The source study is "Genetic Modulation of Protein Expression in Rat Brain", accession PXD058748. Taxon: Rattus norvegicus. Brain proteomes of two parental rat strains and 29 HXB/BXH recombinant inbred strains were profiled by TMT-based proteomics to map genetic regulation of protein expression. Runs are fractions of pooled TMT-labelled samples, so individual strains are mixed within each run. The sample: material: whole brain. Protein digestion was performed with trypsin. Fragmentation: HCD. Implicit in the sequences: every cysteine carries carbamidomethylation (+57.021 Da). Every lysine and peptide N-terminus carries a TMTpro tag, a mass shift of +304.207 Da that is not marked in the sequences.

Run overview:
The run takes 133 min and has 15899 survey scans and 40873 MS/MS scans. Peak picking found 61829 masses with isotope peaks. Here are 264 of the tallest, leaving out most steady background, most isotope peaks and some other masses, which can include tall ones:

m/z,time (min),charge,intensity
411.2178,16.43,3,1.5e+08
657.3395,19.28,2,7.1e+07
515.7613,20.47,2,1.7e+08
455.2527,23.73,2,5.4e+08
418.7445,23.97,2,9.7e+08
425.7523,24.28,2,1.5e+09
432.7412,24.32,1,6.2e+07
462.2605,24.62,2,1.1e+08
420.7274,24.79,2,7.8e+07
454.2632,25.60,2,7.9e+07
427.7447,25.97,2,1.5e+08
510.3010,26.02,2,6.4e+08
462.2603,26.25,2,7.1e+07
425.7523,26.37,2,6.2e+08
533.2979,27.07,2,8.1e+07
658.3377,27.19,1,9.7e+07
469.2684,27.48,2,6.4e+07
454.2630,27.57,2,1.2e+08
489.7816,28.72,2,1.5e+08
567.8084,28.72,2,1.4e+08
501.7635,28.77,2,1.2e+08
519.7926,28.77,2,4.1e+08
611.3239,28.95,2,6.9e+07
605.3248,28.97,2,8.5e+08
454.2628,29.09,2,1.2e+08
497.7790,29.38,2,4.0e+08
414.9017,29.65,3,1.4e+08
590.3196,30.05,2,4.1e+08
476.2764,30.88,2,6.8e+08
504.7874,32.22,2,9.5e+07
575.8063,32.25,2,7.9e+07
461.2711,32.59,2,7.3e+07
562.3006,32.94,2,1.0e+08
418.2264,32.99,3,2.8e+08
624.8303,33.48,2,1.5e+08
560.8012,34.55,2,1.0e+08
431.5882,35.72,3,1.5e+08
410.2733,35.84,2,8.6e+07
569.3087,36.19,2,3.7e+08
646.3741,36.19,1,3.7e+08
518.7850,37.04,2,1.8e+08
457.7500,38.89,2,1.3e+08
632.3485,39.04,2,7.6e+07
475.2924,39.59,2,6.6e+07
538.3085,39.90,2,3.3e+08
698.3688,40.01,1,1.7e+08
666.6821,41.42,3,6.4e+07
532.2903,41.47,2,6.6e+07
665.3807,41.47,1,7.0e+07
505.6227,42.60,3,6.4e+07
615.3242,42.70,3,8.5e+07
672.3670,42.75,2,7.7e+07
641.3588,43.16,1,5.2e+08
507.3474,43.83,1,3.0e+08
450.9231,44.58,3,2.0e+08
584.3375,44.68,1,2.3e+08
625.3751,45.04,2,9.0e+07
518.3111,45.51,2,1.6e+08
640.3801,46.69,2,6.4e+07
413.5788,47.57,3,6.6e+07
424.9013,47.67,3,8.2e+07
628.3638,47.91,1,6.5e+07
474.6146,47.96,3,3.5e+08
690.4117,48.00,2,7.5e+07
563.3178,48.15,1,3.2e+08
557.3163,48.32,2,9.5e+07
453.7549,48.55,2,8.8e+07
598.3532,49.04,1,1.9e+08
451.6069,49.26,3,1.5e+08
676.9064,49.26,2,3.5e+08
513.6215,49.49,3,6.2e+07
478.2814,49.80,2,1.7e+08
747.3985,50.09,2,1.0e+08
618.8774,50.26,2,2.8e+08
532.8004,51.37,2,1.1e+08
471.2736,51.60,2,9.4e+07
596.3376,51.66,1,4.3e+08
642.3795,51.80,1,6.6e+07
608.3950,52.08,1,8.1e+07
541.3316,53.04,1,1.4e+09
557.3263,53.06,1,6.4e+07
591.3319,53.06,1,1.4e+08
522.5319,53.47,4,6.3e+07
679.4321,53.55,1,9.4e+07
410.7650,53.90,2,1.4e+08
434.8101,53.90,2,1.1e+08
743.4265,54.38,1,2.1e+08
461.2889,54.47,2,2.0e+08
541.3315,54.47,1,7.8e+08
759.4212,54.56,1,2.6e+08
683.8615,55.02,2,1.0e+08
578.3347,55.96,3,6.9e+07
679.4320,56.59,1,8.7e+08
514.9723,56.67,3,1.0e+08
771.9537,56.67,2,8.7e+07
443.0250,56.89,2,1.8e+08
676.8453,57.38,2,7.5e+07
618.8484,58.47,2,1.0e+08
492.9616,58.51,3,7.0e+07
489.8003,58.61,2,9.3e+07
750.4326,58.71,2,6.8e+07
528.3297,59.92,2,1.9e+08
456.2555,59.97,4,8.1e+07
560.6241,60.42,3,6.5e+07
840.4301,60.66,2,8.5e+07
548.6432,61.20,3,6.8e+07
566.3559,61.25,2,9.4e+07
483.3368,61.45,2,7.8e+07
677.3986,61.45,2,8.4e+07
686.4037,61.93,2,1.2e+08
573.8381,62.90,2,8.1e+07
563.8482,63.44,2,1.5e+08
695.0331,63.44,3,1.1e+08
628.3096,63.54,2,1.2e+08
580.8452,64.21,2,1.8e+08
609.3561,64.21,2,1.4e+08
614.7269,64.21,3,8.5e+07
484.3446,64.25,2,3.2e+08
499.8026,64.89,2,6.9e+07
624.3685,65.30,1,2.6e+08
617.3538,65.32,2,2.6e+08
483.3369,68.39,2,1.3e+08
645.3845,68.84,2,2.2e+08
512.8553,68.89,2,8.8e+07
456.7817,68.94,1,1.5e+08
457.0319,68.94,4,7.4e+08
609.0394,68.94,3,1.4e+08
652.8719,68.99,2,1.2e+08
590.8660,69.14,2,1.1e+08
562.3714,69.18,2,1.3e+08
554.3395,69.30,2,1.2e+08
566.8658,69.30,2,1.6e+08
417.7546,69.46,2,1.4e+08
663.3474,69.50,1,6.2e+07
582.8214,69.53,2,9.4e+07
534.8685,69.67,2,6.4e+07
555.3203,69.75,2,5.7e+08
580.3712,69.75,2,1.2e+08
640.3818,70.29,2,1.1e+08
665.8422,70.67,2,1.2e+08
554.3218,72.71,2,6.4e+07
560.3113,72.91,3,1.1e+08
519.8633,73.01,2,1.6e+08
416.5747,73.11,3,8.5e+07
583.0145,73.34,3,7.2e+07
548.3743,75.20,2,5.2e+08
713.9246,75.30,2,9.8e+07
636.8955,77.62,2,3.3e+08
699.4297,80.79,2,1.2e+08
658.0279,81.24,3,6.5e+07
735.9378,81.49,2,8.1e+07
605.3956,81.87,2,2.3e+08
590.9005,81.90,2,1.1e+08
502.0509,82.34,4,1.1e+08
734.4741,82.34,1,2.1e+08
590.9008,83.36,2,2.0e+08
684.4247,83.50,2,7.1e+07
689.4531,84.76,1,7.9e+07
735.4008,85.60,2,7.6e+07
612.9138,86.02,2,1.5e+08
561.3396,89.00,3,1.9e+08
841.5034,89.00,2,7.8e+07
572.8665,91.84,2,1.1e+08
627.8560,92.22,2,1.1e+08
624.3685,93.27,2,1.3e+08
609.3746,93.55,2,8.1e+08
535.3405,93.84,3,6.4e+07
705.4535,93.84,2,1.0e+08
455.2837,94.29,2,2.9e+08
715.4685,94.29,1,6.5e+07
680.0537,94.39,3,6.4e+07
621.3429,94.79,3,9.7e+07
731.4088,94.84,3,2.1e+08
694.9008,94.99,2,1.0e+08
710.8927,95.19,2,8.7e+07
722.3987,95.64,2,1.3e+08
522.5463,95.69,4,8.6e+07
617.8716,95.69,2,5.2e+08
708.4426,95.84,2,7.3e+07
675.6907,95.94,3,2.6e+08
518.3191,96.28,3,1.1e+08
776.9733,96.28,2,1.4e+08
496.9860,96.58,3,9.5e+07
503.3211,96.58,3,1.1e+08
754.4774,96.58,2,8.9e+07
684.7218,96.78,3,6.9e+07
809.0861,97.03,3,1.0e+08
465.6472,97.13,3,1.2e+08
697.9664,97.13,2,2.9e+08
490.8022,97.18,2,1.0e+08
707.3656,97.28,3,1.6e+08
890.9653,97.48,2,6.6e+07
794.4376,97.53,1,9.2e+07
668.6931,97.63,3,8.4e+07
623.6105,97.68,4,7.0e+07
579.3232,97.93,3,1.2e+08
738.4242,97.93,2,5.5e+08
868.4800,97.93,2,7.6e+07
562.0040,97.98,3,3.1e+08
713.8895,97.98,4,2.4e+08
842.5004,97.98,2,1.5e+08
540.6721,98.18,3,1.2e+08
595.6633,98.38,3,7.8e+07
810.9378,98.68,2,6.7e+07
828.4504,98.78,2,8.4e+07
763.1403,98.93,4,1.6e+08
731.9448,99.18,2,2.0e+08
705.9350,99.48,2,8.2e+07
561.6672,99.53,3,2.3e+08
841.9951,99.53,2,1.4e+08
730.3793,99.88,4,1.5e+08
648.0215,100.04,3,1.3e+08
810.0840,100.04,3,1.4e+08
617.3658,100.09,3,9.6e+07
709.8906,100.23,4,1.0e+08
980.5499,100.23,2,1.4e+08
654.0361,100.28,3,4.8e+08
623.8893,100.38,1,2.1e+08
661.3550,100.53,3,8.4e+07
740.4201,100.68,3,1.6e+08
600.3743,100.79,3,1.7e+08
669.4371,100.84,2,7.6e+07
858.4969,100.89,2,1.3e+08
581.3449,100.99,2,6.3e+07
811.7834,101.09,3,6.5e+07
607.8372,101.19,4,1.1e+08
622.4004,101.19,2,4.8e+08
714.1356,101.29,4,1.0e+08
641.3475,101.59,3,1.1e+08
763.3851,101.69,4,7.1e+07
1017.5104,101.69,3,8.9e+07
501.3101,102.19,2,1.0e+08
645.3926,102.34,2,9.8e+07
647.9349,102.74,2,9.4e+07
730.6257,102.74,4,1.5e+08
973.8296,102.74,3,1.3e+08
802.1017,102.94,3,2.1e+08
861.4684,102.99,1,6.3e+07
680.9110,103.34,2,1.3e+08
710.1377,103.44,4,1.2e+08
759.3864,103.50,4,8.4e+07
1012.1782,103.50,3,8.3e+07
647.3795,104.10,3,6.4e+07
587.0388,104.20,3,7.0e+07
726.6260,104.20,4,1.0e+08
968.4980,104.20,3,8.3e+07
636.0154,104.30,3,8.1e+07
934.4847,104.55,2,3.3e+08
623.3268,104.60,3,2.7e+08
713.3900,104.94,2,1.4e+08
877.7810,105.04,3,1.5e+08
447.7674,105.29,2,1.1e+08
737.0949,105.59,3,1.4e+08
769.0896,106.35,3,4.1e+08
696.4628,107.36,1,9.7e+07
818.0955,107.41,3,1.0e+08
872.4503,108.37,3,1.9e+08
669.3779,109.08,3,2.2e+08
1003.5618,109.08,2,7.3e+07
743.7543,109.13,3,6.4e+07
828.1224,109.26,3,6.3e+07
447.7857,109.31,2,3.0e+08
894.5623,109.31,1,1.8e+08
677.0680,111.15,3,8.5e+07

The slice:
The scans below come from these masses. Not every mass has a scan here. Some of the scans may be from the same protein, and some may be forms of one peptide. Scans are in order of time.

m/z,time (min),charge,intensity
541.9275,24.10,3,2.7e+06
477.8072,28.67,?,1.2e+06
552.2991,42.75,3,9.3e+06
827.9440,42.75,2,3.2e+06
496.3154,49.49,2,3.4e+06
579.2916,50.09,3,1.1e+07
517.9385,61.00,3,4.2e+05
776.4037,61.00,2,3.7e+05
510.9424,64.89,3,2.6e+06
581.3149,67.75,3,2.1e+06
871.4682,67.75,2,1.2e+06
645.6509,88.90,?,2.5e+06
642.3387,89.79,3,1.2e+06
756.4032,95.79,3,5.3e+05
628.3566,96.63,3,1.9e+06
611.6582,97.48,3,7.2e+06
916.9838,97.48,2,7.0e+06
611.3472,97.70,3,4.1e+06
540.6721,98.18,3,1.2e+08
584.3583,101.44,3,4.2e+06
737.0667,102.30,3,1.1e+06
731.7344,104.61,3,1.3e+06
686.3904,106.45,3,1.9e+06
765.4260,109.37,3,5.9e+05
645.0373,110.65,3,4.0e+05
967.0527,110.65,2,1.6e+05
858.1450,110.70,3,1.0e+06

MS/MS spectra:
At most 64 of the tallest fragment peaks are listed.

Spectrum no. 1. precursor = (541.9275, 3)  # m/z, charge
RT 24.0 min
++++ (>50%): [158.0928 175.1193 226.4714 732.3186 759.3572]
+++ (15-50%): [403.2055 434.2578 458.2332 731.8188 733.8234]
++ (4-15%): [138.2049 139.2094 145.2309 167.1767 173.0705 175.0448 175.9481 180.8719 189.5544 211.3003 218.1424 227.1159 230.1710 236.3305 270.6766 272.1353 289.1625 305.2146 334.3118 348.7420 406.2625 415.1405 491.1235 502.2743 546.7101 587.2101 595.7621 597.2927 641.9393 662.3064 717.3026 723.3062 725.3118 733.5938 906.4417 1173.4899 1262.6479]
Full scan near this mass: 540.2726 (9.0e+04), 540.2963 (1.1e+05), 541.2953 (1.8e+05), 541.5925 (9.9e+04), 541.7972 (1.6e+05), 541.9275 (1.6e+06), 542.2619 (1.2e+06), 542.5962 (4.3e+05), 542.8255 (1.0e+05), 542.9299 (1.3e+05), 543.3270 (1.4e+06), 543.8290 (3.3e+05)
Peptide call: ECDRPCVNGGR, very strong
Protein: Attractin (Atrn, Q99J86)
Peaks accounted for: y7 (759.3572), y1 (175.1193), y1-NH3 (158.0928), y4 (403.2055), y8(2+) (458.2332), b1 (434.2578), y10(2+) (595.7621), y5 (502.2743), y10-NH3 (1173.4899), y6 (662.3064), y3 (289.1625), tag ion (305.2146), y3-NH3 (272.1353), a1 (406.2625)

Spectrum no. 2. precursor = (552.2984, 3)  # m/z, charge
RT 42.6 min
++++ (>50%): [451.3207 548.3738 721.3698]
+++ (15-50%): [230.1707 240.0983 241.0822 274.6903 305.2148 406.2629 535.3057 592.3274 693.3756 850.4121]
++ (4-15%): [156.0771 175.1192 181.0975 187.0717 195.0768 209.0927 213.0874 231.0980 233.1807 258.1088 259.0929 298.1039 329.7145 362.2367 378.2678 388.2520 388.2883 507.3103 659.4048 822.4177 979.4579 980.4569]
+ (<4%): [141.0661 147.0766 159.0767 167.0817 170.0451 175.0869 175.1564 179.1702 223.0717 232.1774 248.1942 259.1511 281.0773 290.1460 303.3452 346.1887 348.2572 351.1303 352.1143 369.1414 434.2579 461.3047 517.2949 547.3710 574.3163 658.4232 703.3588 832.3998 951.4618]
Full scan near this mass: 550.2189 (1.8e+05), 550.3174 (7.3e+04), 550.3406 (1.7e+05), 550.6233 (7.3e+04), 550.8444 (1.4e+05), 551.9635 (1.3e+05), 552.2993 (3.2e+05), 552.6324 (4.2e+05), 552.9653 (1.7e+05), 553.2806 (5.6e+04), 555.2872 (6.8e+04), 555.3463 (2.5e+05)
Peptide call: TEGEEEQPK, very strong
Protein: Protein XRP2 (Rp2, A6JZU2)
Peaks accounted for: y2 (548.3738), y1 (451.3207), b4 (721.3698), b3 (592.3274), y2(2+) (274.6903), b2 (535.3057), int. EE-H2O (241.0822), b5 (850.4121), b1 (406.2629), tag ion (305.2148), int. EQ-H2O (240.0983), a4 (693.3756), a5 (822.4177), int. EG (187.0717), int. EE (259.0929), y3-NH3 (659.4048), b6 iso1 (980.4569), b6 (979.4579), int. EQ (258.1088), a2 (507.3103), a1 (378.2678), int. EE-CO (231.0980), int. EG-CO (159.0767), b2-H2O (517.2949), b3-H2O (574.3163), a6 (951.4618), b5-H2O (832.3998), y3-H2O (658.4232), b4-H2O (703.3588)

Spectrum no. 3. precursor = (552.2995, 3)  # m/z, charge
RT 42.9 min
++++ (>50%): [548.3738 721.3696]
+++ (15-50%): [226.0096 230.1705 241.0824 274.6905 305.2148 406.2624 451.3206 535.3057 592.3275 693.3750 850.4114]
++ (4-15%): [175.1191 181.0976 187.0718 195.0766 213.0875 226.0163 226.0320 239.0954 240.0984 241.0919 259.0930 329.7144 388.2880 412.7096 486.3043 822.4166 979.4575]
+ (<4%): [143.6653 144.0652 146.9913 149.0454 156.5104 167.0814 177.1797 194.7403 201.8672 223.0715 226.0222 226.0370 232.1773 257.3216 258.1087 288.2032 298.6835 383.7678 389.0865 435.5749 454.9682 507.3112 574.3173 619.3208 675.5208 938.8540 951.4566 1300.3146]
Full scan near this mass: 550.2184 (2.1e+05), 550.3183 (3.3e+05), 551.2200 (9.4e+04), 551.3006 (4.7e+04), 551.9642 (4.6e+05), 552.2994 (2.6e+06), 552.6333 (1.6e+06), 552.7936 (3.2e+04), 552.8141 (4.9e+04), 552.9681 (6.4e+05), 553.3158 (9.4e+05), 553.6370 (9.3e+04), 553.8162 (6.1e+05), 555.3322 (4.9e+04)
The same precursor as scan 2 and at about the same time. Recurring here: that scan's b2, b3, b4, b5, b6, y1, y2 and y2(2+).
Peptide call: TEGEEEQPK, very strong
Protein: Protein XRP2 (Rp2, A6JZU2)
Peaks accounted for: y2 (548.3738), b4 (721.3696), y1 (451.3206), y2(2+) (274.6905), b2 (535.3057), b3 (592.3275), b5 (850.4114), int. EE-H2O (241.0824), b1 (406.2624), a4 (693.3750), tag ion (305.2148), a5 (822.4166), int. EQ-H2O (240.0984), int. EG (187.0718), int. EE (259.0930), b6 (979.4575), b3-H2O (574.3173), a2 (507.3112), a6 (951.4566), int. EQ (258.1087)

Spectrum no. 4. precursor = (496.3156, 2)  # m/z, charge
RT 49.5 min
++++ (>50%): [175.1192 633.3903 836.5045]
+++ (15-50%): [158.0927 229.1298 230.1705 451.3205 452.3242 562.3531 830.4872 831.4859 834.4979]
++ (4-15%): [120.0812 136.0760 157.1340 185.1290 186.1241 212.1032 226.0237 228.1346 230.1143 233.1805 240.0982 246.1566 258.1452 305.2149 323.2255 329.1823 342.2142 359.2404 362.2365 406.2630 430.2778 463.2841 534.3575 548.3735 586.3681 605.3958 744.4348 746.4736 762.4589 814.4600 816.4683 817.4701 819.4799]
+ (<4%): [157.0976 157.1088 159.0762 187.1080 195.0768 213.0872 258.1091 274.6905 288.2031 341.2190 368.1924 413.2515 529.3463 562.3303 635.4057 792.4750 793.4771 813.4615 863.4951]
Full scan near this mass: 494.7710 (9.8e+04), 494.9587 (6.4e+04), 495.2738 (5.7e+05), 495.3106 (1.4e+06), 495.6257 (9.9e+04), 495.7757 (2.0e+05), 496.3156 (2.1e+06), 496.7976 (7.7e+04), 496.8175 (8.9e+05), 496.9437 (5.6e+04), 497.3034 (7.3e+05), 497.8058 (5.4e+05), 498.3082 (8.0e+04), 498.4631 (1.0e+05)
Peptide call: TGVAIAR, strong
Protein: Nuclear pore membrane glycoprotein 210 (Nup210, P11654)
Peaks accounted for: y1 (175.1192), b4 (633.3903), b3 (562.3531), y1-NH3 (158.0927), y2-NH3 (229.1298), b2 (463.2841), tag ion (305.2149), int. GVA (228.1346), y2 (246.1566), b1 (406.2630), y6 (586.3681), a3 (534.3575), b5 (746.4736), y3 (359.2404), a4 (605.3958), y4 (430.2778), y3-NH3 (342.2142), y4-NH3 (413.2515), y1-H2O (157.1088), int. GVAI (341.2190), y5 (529.3463)

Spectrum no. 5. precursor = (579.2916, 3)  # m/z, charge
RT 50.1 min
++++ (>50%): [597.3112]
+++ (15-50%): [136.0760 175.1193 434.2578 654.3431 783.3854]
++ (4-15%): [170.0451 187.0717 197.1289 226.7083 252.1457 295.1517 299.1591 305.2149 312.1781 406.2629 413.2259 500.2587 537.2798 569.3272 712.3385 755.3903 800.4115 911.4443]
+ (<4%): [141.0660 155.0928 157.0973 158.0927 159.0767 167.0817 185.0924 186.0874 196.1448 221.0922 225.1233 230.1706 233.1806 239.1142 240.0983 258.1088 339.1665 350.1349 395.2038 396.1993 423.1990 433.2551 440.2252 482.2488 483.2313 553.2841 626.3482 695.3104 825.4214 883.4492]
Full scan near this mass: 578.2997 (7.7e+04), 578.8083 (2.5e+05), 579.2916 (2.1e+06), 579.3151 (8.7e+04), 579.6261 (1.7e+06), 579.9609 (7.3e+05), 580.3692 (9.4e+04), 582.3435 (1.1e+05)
Peptide call: EYGEQIDPSTHR, very strong
Protein: Canopy FGF signaling regulator 2 (Cnpy2, F7F9V5)
Peaks accounted for: b1 (434.2578), b3 (654.3431), b4 (783.3854), y1 (175.1193), imm Y (136.0760), y4 (500.2587), int. GE (187.0717), b5 (911.4443), a4 (755.3903), y6 (712.3385), y5(2+) (299.1591), a1 (406.2629), y3 (413.2259), y2 (312.1781), a2 (569.3272), y2-NH3 (295.1517), tag ion (305.2149), int. EQ-H2O (240.0983), y1-NH3 (158.0927), y7 (825.4214), int. TH (239.1142), a5 (883.4492), int. PS (185.0924), y3-NH3 (396.1993), int. PSTH (423.1990), int. PS-CO (157.0973), int. GE-CO (159.0767), y6-NH3 (695.3104), a3 (626.3482), y4-NH3 (483.2313), int. EQ (258.1088), int. YG (221.0922), int. PS-H2O (167.0817), int. YGE (350.1349), y4-H2O (482.2488)

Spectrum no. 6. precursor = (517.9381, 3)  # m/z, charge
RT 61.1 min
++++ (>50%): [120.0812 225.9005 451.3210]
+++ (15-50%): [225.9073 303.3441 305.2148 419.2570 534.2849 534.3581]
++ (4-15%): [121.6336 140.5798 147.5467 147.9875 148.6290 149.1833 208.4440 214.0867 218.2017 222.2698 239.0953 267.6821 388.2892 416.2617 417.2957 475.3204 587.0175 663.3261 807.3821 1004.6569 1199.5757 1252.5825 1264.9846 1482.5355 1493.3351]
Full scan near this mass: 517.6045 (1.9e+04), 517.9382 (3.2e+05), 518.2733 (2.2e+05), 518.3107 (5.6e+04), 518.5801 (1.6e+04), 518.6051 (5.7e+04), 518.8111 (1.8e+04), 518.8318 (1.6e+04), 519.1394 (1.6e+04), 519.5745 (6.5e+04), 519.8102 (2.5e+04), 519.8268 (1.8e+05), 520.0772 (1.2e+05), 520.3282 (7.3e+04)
Peptide call: NDESGFM(ox)K, very strong
Protein: Pro-MCH (Pmch, P14200)
Peaks accounted for: imm F (120.0812), y1 (451.3210), b2 (534.2849), tag ion (305.2148), y2-CH4SO (534.3581), b1 (419.2570), b5 (807.3821), b3 (663.3261)

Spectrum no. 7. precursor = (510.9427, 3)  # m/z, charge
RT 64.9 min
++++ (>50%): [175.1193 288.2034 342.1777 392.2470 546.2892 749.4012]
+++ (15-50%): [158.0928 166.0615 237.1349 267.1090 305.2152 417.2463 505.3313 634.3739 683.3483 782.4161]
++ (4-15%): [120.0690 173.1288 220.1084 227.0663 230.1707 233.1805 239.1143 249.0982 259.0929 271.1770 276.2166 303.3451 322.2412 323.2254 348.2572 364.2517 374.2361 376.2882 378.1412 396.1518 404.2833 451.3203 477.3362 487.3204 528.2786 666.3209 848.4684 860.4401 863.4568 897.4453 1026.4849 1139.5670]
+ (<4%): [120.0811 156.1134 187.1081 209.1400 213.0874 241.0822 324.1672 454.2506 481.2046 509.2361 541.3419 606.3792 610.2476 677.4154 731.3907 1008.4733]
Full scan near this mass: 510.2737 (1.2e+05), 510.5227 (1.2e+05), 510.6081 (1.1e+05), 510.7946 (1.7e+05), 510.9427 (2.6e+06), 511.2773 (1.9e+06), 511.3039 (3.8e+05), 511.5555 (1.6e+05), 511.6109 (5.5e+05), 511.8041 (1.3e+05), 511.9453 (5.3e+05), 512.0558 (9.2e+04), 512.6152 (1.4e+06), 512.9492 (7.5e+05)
Peptide call: SIEDVHEEIR, very strong
Protein: dTMP kinase (Dtymk, A0ABK0L3Q7)
Peaks accounted for: b4 (749.4012), y4 (546.2892), y2 (288.2034), b1 (392.2470), y5(2+) (342.1777), y1 (175.1193), y5 (683.3483), y3 (417.2463), b2 (505.3313), int. HE (267.1090), y6 (782.4161), int. VH (237.1349), b3 (634.3739), y1-NH3 (158.0928), tag ion (305.2152), y7 (897.4453), y2-NH3 (271.1770), b5 (848.4684), y8 (1026.4849), int. HEE-H2O (378.1412), y4-H2O (528.2786), int. EE (259.0929), int. HEE (396.1518), int. HE-CO (239.1143), a2 (477.3362), b2-H2O (487.3204), a1 (364.2517), int. HE-H2O (249.0982), y5-NH3 (666.3209), y9 (1139.5670), int. EDVH (481.2046), int. EE-H2O (241.0822), int. HEEI (509.2361), y8-H2O (1008.4733), a3 (606.3792), int. VH-CO (209.1400), b4-H2O (731.3907)

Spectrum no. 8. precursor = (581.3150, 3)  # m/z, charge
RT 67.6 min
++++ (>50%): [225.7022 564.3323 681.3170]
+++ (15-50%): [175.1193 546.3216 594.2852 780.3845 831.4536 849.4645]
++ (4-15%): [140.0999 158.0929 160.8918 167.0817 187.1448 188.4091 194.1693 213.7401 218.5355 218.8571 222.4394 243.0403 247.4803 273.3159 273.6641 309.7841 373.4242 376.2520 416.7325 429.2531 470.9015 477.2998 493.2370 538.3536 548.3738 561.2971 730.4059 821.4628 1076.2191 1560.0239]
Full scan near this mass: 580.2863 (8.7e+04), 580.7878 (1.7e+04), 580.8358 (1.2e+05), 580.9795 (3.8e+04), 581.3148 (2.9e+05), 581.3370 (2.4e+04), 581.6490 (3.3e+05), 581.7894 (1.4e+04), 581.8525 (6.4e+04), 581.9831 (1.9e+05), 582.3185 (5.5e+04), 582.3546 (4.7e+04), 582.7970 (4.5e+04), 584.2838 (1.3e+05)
Peptide call: ATSPSTLVSTGSSSR, very strong
Protein: Microtubule-associated protein (Map4, A0A8I6ART8)
Peaks accounted for: b3 (564.3323), y7 (681.3170), y8 (780.3845), b3-H2O (546.3216), b6 (849.4645), y1 (175.1193), y6 (594.2852), b6-H2O (831.4536), b1 (376.2520), y5 (493.2370), y1-NH3 (158.0929), b5-H2O (730.4059), b2 (477.2998)

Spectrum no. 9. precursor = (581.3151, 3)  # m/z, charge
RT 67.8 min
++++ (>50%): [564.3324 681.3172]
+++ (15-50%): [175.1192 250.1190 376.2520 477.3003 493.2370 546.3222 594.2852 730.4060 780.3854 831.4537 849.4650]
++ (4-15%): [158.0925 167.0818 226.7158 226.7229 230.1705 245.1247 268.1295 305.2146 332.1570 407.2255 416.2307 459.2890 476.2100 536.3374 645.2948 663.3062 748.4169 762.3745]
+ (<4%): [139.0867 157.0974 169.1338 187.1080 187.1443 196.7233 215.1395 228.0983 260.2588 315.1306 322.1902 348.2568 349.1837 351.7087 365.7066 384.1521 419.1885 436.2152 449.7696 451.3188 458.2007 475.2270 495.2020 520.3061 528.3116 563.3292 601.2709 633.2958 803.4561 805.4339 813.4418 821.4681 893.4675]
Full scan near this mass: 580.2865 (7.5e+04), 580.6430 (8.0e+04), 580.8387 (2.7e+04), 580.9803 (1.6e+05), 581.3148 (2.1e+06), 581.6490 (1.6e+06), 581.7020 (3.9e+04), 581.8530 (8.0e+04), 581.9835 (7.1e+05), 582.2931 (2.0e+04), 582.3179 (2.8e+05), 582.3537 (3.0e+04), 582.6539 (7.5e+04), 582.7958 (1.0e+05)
The same precursor as scan 8 and at about the same time. The peaks in common include scan 8's b2, b3, b6, y1, y5, y6, y7 and y8.
Peptide call: ATSPSTLVSTGSSSR, very strong
Protein: Microtubule-associated protein (Map4, A0A8I6ART8)
Peaks accounted for: b3 (564.3324), y7 (681.3172), b6-H2O (831.4537), y8 (780.3854), b3-H2O (546.3222), y5 (493.2370), b5-H2O (730.4060), b6 (849.4650), b2 (477.3003), y6 (594.2852), y1 (175.1192), b1 (376.2520), b5 (748.4169), y2-NH3 (245.1247), y7-H2O (663.3062), y1-NH3 (158.0925), a3 (536.3374), tag ion (305.2146), y3-NH3 (332.1570), y5-NH3 (476.2100), b2-H2O (459.2890), y8-H2O (762.3745), int. TL-CO (187.1443), a6 (821.4681), y5-H2O (475.2270), y4-NH3 (419.1885), y9 (893.4675), a1 (348.2568), y4 (436.2152), y3 (349.1837), int. TL (215.1395), int. VS (187.1080)

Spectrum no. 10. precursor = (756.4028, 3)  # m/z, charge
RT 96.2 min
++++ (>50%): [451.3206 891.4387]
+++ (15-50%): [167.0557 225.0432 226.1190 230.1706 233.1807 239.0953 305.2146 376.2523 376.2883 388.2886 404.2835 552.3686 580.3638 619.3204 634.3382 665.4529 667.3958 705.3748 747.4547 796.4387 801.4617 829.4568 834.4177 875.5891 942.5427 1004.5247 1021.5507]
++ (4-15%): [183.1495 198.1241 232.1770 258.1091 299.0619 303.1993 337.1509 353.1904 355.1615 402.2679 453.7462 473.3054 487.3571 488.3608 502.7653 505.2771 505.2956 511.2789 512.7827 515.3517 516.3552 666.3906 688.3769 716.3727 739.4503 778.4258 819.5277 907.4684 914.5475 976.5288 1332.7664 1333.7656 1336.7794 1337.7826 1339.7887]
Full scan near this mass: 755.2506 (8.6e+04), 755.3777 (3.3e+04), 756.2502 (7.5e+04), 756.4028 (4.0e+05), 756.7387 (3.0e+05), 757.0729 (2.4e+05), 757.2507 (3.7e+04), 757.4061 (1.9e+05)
Peptide call: AEEAEGILEPQESEK, very strong
Protein: B box and SPRY domain-containing protein (Bspry, Q6P6S3)
Peaks accounted for: b6 (891.4387), y1 (451.3206), tag ion (305.2146), y3 (667.3958), b3 (634.3382), b4 (705.3748), b5 (834.4177), b7 (1004.5247), y4 (796.4387), y6 (1021.5507), y2 (580.3638), b1 (376.2523), int. EPQ (355.1615), b2 (505.2956), y6(2+) (511.2789), int. AEG (258.1091), a7 (976.5288), y4-H2O (778.4258), y5-NH3 (907.4684), int. EPQ-H2O (337.1509), y6-NH3(2+) (502.7653), y5-H2O(2+) (453.7462)

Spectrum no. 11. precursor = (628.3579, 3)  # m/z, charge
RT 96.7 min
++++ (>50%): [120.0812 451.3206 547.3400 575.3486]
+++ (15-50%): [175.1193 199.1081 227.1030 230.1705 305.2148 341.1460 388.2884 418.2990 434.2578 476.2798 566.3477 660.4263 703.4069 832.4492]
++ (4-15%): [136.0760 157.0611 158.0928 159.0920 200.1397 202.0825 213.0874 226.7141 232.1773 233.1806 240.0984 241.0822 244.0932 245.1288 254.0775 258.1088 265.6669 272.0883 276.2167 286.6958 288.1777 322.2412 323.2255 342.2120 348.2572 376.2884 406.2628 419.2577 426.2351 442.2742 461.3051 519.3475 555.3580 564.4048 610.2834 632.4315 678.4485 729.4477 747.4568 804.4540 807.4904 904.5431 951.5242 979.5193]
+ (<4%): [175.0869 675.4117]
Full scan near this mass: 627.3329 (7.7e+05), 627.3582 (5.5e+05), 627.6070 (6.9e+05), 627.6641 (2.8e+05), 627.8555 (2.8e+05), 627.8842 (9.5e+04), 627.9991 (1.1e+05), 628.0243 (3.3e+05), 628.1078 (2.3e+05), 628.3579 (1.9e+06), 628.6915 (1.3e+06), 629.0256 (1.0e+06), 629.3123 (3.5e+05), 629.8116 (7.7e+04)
Peptide call: NGVQEFPENIK, very strong
Protein: Leucine-rich repeat-containing protein 7 (Lrrc7, P70587)
Peaks accounted for: y1 (451.3206), imm F (120.0812), b3 (575.3486), b2 (476.2798), tag ion (305.2148), b5 (832.4492), b4 (703.4069), int. PE (227.1030), int. PEN (341.1460), int. PE-CO (199.1081), y3 (678.4485), b1 (419.2577), y5 (904.5431), y2 (564.4048), int. QE (258.1088), a5 (804.4540), y4 (807.4904), b6 (979.5193), int. QE-H2O (240.0984), int. EN (244.0932), a6 (951.5242), int. FP (245.1288), a4 (675.4117)

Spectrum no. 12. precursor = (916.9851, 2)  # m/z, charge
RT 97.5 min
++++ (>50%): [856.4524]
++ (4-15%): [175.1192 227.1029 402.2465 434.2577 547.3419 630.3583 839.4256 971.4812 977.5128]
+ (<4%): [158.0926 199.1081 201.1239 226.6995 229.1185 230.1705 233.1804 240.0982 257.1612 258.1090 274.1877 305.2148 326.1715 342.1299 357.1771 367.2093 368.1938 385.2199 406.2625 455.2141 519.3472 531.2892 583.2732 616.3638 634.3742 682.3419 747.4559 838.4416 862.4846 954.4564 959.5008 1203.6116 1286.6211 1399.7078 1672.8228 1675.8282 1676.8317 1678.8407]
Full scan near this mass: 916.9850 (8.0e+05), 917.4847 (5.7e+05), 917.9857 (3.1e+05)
Peptide call: ELSLDDPEVEQVR, very strong
Protein: Alanyl-tRNA editing protein Aarsd1 (Aarsd1, Q5XI97)
Peaks accounted for: y7 (856.4524), b1 (434.2577), y1 (175.1192), b6 (977.5128), y5 (630.3583), y8 (971.4812), y3 (402.2465), int. PE (227.1029), y7-NH3 (839.4256), b2 (547.3419), b5 (862.4846), a1 (406.2625), int. PEVE (455.2141), int. PEV (326.1715), int. PEVEQ (583.2732), b3 (634.3742), y1-NH3 (158.0926), int. PEVEQV (682.3419), tag ion (305.2148), int. VEQ (357.1771), y2-NH3 (257.1612), y4 (531.2892), y7-H2O (838.4416), int. EQ (258.1090), y3-NH3 (385.2199), b8 (1203.6116), int. PE-CO (199.1081), y2 (274.1877), y12 (1399.7078), int. DPE (342.1299), y11 (1286.6211), b3-H2O (616.3638), b4 (747.4559), a2 (519.3472), int. LD (229.1185), int. LS (201.1239), b6-H2O (959.5008), int. EQ-H2O (240.0982), y8-NH3 (954.4564)

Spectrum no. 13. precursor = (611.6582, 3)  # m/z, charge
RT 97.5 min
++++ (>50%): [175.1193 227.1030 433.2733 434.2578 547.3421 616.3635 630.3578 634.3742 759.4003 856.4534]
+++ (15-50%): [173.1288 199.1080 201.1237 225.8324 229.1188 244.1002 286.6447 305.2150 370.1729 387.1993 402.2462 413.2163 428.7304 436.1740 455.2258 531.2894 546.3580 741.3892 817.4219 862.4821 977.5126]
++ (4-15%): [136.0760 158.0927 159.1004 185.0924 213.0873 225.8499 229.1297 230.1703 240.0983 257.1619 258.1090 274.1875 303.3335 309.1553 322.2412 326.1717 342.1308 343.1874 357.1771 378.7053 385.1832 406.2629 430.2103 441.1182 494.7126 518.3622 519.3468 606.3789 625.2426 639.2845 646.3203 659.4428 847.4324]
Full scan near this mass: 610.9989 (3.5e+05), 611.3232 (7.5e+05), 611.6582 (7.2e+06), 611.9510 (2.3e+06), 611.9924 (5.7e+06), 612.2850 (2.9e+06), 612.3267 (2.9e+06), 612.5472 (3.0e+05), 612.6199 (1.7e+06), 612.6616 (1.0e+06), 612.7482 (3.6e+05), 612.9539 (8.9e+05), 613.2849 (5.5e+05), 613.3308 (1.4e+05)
Same neutral mass as scan 12, in a different charge state and at about the same time. Recurring here: that scan's b5, b6, y1, y2, y3, y4, y5 and y7.
Peptide call: ELSLDDPEVEQVR, very strong
Protein: Alanyl-tRNA editing protein Aarsd1 (Aarsd1, Q5XI97)
Peaks accounted for: y1 (175.1193), b1 (434.2578), y7 (856.4534), b3 (634.3742), y5 (630.3578), y6 (759.4003), b3-H2O (616.3635), b2 (547.3421), int. PE (227.1030), y4 (531.2894), int. PE-CO (199.1080), int. LS-CO (173.1288), y3 (402.2462), y6-H2O (741.3892), b6 (977.5126), y7(2+) (428.7304), int. LS (201.1237), int. LD (229.1188), tag ion (305.2150), b5 (862.4821), int. DP (213.0873), a1 (406.2629), a3 (606.3789), y1-NH3 (158.0927), int. PEV (326.1717), int. EQ-H2O (240.0983), int. DP-CO (185.0924), a2 (519.3468), y2 (274.1875), int. EQ (258.1090), y2-NH3 (257.1619), int. DPE (342.1308), int. VEQ (357.1771)

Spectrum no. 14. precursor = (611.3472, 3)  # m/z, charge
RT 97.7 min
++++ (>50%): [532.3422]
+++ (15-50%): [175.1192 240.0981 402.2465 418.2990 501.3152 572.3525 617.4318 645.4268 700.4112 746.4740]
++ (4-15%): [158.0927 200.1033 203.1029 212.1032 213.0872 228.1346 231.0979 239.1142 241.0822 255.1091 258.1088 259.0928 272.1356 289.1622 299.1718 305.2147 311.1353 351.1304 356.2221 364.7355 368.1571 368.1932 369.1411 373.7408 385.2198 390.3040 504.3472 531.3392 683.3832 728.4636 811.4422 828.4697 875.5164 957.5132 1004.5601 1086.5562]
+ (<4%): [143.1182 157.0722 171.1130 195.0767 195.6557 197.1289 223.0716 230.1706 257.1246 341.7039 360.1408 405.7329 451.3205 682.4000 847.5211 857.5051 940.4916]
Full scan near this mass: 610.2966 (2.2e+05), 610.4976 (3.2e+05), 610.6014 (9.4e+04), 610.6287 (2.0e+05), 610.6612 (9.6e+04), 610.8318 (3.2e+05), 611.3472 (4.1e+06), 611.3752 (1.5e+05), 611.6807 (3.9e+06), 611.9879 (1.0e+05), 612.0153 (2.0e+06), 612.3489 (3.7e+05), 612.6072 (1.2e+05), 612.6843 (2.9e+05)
Peptide call: LNITEEQQAVLNR, very strong
Protein: Echinoderm microtubule-associated protein-like 1 (Eml1, Q4V8C3)
Peaks accounted for: b2 (532.3422), y5 (572.3525), b3 (645.4268), b1 (418.2990), y3 (402.2465), y1 (175.1192), y4 (501.3152), int. EQ-H2O (240.0981), y6 (700.4112), b4 (746.4740), a3 (617.4318), y2-NH3 (272.1356), b4-H2O (728.4636), b5 (875.5164), y2 (289.1622), y7 (828.4697), tag ion (305.2147), int. EE-H2O (241.0822), int. TE (231.0979), y7-NH3 (811.4422), y3-NH3 (385.2198), y8 (957.5132), a1 (390.3040), a2 (504.3472), y6-NH3 (683.3832), y9 (1086.5562), b6 (1004.5601), int. TE-H2O (213.0872), int. TE-CO (203.1029), y1-NH3 (158.0927), int. EQ (258.1088), int. NI (228.1346), int. QAV (299.1718), int. EE (259.0928), int. QA (200.1033), int. QQ (257.1246), int. AV (171.1130), a5 (847.5211), int. AV-CO (143.1182), int. TEE (360.1408), b5-H2O (857.5051), y8-NH3 (940.4916)

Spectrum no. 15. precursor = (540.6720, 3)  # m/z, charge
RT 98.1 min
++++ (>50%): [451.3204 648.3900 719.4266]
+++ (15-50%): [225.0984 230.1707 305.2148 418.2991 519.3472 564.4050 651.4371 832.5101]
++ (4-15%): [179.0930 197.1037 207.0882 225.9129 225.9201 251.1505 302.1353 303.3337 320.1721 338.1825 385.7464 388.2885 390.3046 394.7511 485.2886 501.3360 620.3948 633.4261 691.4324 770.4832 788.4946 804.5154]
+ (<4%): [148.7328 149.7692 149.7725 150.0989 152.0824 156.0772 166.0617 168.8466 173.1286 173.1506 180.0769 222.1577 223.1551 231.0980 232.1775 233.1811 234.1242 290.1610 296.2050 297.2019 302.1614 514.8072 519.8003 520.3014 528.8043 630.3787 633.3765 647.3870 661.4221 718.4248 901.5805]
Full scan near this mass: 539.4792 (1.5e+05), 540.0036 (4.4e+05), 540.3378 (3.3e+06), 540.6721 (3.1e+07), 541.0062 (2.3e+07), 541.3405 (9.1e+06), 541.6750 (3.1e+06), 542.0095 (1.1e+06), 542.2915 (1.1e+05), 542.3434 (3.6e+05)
Peptide call: ITEALHSIK, very strong
Protein: Carbonic anhydrase 2 (Ca2, P27139)
Peaks accounted for: b4 (719.4266), b3 (648.3900), y1 (451.3204), y3 (651.4371), b5 (832.5101), b1 (418.2991), y2 (564.4050), tag ion (305.2148), b2 (519.3472), int. HS (225.0984), y4 (788.4946), a1 (390.3046), a3 (620.3948), b6(2+) (485.2886), a4 (691.4324), y4-H2O(2+) (385.7464), y4(2+) (394.7511), a5 (804.5154), int. TEA (302.1353), int. LHS (338.1825), int. HS-CO (197.1037), y4-H2O (770.4832), int. LH (251.1505), int. HS-H2O (207.0882), b2-H2O (501.3360), y3-H2O (633.4261), int. LHS-H2O (320.1721), b3-H2O (630.3787), b7(2+) (528.8043), int. TE (231.0980), y5 (901.5805), int. LH-CO (223.1551), b7-H2O(2+) (519.8003)

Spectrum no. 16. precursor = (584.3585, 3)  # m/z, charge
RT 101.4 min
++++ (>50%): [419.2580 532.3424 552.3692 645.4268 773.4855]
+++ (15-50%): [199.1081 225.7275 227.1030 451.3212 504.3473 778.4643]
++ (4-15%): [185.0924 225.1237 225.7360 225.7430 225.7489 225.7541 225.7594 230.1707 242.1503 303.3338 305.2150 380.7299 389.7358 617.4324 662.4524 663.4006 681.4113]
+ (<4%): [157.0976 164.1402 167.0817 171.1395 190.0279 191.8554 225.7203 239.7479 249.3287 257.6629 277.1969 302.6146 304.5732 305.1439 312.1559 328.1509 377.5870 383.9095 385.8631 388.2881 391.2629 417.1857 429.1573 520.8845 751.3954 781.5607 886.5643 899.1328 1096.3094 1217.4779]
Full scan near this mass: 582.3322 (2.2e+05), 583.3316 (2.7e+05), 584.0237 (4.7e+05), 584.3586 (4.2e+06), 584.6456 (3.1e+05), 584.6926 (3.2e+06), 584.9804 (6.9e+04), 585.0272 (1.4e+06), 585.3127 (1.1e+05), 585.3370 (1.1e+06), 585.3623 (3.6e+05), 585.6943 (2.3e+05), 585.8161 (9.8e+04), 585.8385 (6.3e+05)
Peptide call: NLLQLSPETK, very strong
Protein: Ubiquitin conjugation factor E4 A (Ube4a, Q6P7A2)
Peaks accounted for: b2 (532.3424), b3 (645.4268), b4 (773.4855), b1 (419.2580), y2 (552.3692), y4 (778.4643), y1 (451.3212), int. PE (227.1030), a2 (504.3473), int. PE-CO (199.1081), y3 (681.4113), y4-H2O(2+) (380.7299), y4(2+) (389.7358), y3-H2O (663.4006), tag ion (305.2150), int. SP (185.0924), int. LQ (242.1503), a3 (617.4324), int. SP-CO (157.0976), b5 (886.5643), a1 (391.2629), int. PET (328.1509), int. SP-H2O (167.0817)

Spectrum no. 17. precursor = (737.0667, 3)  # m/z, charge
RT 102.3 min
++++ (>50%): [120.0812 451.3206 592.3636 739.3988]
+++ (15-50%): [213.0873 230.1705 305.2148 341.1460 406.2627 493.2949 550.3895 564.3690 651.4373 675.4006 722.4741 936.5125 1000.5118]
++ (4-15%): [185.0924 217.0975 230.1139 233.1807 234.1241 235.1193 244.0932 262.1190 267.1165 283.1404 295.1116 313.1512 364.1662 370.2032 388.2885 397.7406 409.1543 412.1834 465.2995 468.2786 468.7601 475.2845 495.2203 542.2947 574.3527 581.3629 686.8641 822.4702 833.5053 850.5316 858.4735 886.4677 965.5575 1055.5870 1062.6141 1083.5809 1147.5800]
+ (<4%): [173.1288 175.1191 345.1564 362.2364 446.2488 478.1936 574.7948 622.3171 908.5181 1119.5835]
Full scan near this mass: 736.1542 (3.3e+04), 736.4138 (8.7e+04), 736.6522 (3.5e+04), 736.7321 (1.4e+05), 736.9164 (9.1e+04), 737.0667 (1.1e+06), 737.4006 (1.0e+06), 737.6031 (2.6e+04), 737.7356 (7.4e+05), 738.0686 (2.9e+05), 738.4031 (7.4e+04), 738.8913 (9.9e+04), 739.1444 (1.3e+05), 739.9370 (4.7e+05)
Peptide call: TSVM(ox)FNFPDQATVK, very strong
Protein: Neurobeachin (Nbea, A0A8I6AP41)
Peaks accounted for: y1 (451.3206), imm F (120.0812), b3 (592.3636), b4 (739.3988), y3 (651.4373), b2 (493.2949), y2 (550.3895), int. PDQ (341.1460), int. PD (213.0873), b4-CH4SO (675.4006), b1 (406.2627), a3 (564.3690), y4 (722.4741), b6-CH4SO (936.5125), tag ion (305.2148), b6 (1000.5118), int. FN (262.1190), b3-H2O (574.3527), b2-H2O (475.2845), int. PD-CO (185.0924), b5 (886.4677), y7 (1062.6141), int. PDQA (412.1834), int. FN-CO (234.1241), int. DQ (244.0932), y5-NH3 (833.5053), b7-CH4SO (1083.5809), int. M(ox)F-CO (267.1165), b7 (1147.5800), y5 (850.5316), a5 (858.4735), b5-CH4SO (822.4702), int. M(ox)F (295.1116), int. M(ox)FN (409.1543), a2 (465.2995), y6 (965.5575), a7 (1119.5835)

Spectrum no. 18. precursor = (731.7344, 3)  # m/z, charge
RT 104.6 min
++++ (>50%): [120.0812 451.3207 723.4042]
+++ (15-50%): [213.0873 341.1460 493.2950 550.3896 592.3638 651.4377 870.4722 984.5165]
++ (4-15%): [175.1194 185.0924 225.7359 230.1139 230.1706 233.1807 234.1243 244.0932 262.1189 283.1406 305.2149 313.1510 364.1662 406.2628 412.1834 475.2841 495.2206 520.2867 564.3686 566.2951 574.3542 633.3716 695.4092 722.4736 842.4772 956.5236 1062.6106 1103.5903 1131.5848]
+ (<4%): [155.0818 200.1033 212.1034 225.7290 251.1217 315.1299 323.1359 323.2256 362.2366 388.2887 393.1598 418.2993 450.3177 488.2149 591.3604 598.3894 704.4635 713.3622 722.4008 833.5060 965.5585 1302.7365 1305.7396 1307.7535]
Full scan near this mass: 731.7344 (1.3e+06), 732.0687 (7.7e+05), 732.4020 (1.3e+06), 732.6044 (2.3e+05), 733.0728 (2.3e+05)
Against scan 17, this peptide measures about 16.00 Da lighter. Recurring here: that scan's b2, b3, y1, y2, y3, y4, y6 and y7. Shifted by that mass: scan 17's b4 to 723.4042, b5 to 870.4722, b6 to 984.5165, b7 to 1131.5848.
Peptide call: TSVMFNFPDQATVK, very strong
Protein: Neurobeachin (Nbea, A0A8I6AP41)
Peaks accounted for: imm F (120.0812), y1 (451.3207), b4 (723.4042), b3 (592.3638), y3 (651.4377), b6 (984.5165), int. PDQ (341.1460), b2 (493.2950), int. PD (213.0873), y2 (550.3896), b5 (870.4722), b1 (406.2628), a3 (564.3686), int. FN (262.1189), y4 (722.4736), tag ion (305.2149), b3-H2O (574.3542), int. PD-CO (185.0924), a5 (842.4772), a4 (695.4092), int. DQ (244.0932), b2-H2O (475.2841), a6 (956.5236), b7 (1131.5848), int. FN-CO (234.1243), int. PDQA (412.1834), y7 (1062.6106), a7 (1103.5903), y4-H2O (704.4635), y6 (965.5585), int. QA (200.1033), y5-NH3 (833.5060), int. FPDQ (488.2149), int. MFN (393.1598), int. DQA (315.1299)

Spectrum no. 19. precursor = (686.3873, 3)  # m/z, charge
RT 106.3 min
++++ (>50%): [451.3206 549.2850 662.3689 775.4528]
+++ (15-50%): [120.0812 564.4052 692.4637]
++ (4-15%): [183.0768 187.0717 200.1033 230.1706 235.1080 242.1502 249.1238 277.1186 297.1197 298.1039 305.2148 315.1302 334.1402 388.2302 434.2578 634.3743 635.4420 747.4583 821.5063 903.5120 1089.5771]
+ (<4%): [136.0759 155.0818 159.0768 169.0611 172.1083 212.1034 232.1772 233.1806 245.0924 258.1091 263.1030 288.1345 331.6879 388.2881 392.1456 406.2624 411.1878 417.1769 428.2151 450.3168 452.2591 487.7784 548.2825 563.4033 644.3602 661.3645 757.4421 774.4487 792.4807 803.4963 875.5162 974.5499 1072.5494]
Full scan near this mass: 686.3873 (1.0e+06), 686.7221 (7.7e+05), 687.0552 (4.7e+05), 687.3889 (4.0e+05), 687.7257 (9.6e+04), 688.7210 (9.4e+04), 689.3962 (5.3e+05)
Peptide call: EDLLQADFEGALK, very strong
Protein: RAB GTPase activating protein 1-like (Rabgap1l, A0A8I6AXS5)
Peaks accounted for: b3 (662.3689), b2 (549.2850), y1 (451.3206), b4 (775.4528), imm F (120.0812), y2 (564.4052), y4 (692.4637), b7 (1089.5771), b5 (903.5120), int. QAD (315.1302), int. DF-CO (235.1080), int. FE (277.1186), b1 (434.2578), a4 (747.4583), int. ADF (334.1402), tag ion (305.2148), int. LQ (242.1502), y3 (635.4420), a3 (634.3743), int. FE-CO (249.1238), int. AD (187.0717), int. QA (200.1033), y5 (821.5063), b6 (974.5499), int. DF (263.1030), a5 (875.5162), y5-H2O (803.4963), b7-NH3 (1072.5494), int. EGA (258.1091), int. QA-CO (172.1083), a1 (406.2624), int. LQAD (428.2151), b4-H2O (757.4421), b3-H2O (644.3602), int. AD-CO (159.0768), int. DFE (392.1456)

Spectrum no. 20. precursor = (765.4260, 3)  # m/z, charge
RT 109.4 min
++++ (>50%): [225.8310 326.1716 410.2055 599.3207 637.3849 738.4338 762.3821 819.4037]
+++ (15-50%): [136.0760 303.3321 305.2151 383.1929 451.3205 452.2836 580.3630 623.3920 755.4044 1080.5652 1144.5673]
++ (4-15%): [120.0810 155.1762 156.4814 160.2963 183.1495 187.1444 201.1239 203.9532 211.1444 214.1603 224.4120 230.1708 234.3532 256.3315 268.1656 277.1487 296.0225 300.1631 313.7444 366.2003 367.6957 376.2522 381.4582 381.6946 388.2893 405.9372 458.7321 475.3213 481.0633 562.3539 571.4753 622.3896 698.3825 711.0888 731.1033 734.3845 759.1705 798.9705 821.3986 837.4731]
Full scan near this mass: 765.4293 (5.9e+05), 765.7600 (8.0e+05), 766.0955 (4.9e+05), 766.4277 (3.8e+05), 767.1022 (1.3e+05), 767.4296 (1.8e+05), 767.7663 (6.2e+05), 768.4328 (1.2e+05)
Peptide call: FM(ox)YGPLDVVTLTGEK, very strong
Protein: Membrane-associated phosphatidylinositol transfer protein 1 (Pitpnm1, Q5U2N3)
Peaks accounted for: b4 (819.4037), int. PLD (326.1716), b2 (599.3207), y3 (637.3849), y4 (738.4338), b3 (762.3821), y1 (451.3205), tag ion (305.2151), imm Y (136.0760), b1 (452.2836), y2 (580.3630), b4-CH4SO (755.4044), b7 (1144.5673), b7-CH4SO (1080.5652), int. GPLD (383.1929), int. PL-CO (183.1495), imm F (120.0810), a3 (734.3845), int. VT (201.1239), int. GPL (268.1656), y2-H2O (562.3539), int. PL (211.1444), b3-CH4SO (698.3825)

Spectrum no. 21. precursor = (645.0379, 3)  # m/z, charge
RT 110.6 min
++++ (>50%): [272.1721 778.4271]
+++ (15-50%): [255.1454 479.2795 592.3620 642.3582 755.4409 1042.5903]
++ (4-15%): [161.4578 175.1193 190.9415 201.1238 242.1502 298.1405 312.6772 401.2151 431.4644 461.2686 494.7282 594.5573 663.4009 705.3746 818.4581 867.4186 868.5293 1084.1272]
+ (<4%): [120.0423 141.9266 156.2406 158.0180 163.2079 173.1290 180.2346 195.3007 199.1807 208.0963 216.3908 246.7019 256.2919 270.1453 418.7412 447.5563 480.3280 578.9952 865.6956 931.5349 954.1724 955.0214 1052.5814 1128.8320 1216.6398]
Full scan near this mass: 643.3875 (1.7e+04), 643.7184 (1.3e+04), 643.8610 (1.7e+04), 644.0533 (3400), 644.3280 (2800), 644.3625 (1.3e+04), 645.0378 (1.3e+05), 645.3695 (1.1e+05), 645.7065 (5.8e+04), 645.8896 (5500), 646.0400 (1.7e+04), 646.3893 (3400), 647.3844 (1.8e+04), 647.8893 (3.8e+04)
Peptide call: SSLADISSLLQIEPR, very strong
Protein: Mitochondrial import receptor subunit TOM34 (Tomm34, Q3KRD5)
Peaks accounted for: b5 (778.4271), y2 (272.1721), b3 (592.3620), y6 (755.4409), b2 (479.2795), y2-NH3 (255.1454), y9 (1042.5903), y5 (642.3582), b4 (663.4009), int. SL (201.1238), int. LQ (242.1502), y1 (175.1193), b2-H2O (461.2686), y3 (401.2151), y7 (868.5293), y5-H2O(2+) (312.6772), int. SL-CO (173.1290)

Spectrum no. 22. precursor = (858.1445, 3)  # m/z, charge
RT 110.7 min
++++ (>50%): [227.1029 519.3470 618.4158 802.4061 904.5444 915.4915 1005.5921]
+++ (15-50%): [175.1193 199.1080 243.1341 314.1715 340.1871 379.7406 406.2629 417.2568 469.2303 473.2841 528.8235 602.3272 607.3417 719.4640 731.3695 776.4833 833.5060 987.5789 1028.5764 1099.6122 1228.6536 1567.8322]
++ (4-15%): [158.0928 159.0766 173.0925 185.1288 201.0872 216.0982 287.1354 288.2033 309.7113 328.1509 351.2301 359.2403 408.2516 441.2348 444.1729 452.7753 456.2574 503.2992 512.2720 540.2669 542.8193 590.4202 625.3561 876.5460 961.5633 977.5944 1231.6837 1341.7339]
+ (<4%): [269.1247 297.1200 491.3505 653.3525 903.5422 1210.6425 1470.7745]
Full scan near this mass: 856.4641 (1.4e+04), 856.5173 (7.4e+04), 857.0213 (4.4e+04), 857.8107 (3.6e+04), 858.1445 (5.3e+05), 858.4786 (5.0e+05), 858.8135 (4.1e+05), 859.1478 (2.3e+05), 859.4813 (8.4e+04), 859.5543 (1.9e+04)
Peptide call: TLVTGGATPELEALIAEENALR, very strong
Protein: Calcium-activated potassium channel subunit alpha-1 (Kcnma1, Q62976)
Peaks accounted for: int. PE (227.1029), y7 (802.4061), b8 (1005.5921), b3 (618.4158), y8 (915.4915), b7 (904.5444), b2 (519.3470), b6 (833.5060), int. PEL (340.1871), y1 (175.1193), y6 (731.3695), int. PELE (469.2303), int. TP (199.1080), y9 (1028.5764), y5 (602.3272), y10 (1099.6122), b4 (719.4640), b1 (406.2629), y4 (473.2841), int. LEA (314.1715), y11 (1228.6536), b5 (776.4833), int. EL (243.1341), y14 (1567.8322), b8-H2O (987.5789), y2 (288.2033), int. EA (201.0872), int. PELEA (540.2669), y12 (1341.7339), int. TGG (216.0982), a7 (876.5460), y3 (359.2403), b10 (1231.6837), a8 (977.5944), int. TPEL (441.2348), int. TG (159.0766), int. AL (185.1288), y1-NH3 (158.0928), int. AT (173.0925), int. AEEN (444.1729), a3 (590.4202), y4-NH3 (456.2574), int. TPE (328.1509), int. TGGA (287.1354), y11-H2O (1210.6425), int. PELEAL (653.3525), y13 (1470.7745), a2 (491.3505)

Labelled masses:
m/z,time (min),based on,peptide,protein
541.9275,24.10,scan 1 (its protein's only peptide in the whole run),ECDRPCVNGGR,Atrn (rests on one peptide)
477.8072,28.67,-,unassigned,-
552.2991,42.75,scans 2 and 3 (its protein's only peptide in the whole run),TEGEEEQPK,Rp2 (rests on one peptide)
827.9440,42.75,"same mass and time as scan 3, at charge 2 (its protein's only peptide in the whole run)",TEGEEEQPK,Rp2 (rests on one peptide)
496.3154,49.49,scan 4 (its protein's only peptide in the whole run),TGVAIAR,Nup210 (rests on one peptide)
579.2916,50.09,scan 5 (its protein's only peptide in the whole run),EYGEQIDPSTHR,Cnpy2 (rests on one peptide)
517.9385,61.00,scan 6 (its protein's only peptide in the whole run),NDESGFM(ox)K,Pmch (rests on one peptide)
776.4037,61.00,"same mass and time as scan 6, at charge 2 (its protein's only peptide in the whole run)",NDESGFM(ox)K,Pmch (rests on one peptide)
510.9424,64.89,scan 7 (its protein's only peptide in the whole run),SIEDVHEEIR,Dtymk (rests on one peptide)
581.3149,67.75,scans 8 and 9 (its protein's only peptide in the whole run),ATSPSTLVSTGSSSR,Map4 (rests on one peptide)
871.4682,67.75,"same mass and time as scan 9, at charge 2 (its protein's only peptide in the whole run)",ATSPSTLVSTGSSSR,Map4 (rests on one peptide)
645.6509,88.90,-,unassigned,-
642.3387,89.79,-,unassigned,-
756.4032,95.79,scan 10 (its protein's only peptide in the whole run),AEEAEGILEPQESEK,Bspry (rests on one peptide)
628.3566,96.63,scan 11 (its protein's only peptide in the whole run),NGVQEFPENIK,Lrrc7 (rests on one peptide)
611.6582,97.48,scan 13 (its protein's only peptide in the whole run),ELSLDDPEVEQVR,Aarsd1 (rests on one peptide)
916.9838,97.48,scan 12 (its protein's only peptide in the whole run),ELSLDDPEVEQVR,Aarsd1 (rests on one peptide)
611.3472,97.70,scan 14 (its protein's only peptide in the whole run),LNITEEQQAVLNR,Eml1 (rests on one peptide)
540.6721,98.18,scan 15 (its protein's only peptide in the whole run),ITEALHSIK,Ca2 (rests on one peptide)
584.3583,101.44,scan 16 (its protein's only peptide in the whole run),NLLQLSPETK,Ube4a (rests on one peptide)
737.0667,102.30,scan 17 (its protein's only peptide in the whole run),TSVM(ox)FNFPDQATVK,Nbea (rests on one peptide)
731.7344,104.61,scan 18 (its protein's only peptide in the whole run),TSVMFNFPDQATVK,Nbea (rests on one peptide)
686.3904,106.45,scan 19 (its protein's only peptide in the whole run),EDLLQADFEGALK,Rabgap1l (rests on one peptide)
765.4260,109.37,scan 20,FM(ox)YGPLDVVTLTGEK,Pitpnm1
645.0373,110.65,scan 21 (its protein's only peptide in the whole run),SSLADISSLLQIEPR,Tomm34 (rests on one peptide)
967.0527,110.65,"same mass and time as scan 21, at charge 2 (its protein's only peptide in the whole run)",SSLADISSLLQIEPR,Tomm34 (rests on one peptide)
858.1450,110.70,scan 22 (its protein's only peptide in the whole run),TLVTGGATPELEALIAEENALR,Kcnma1 (rests on one peptide)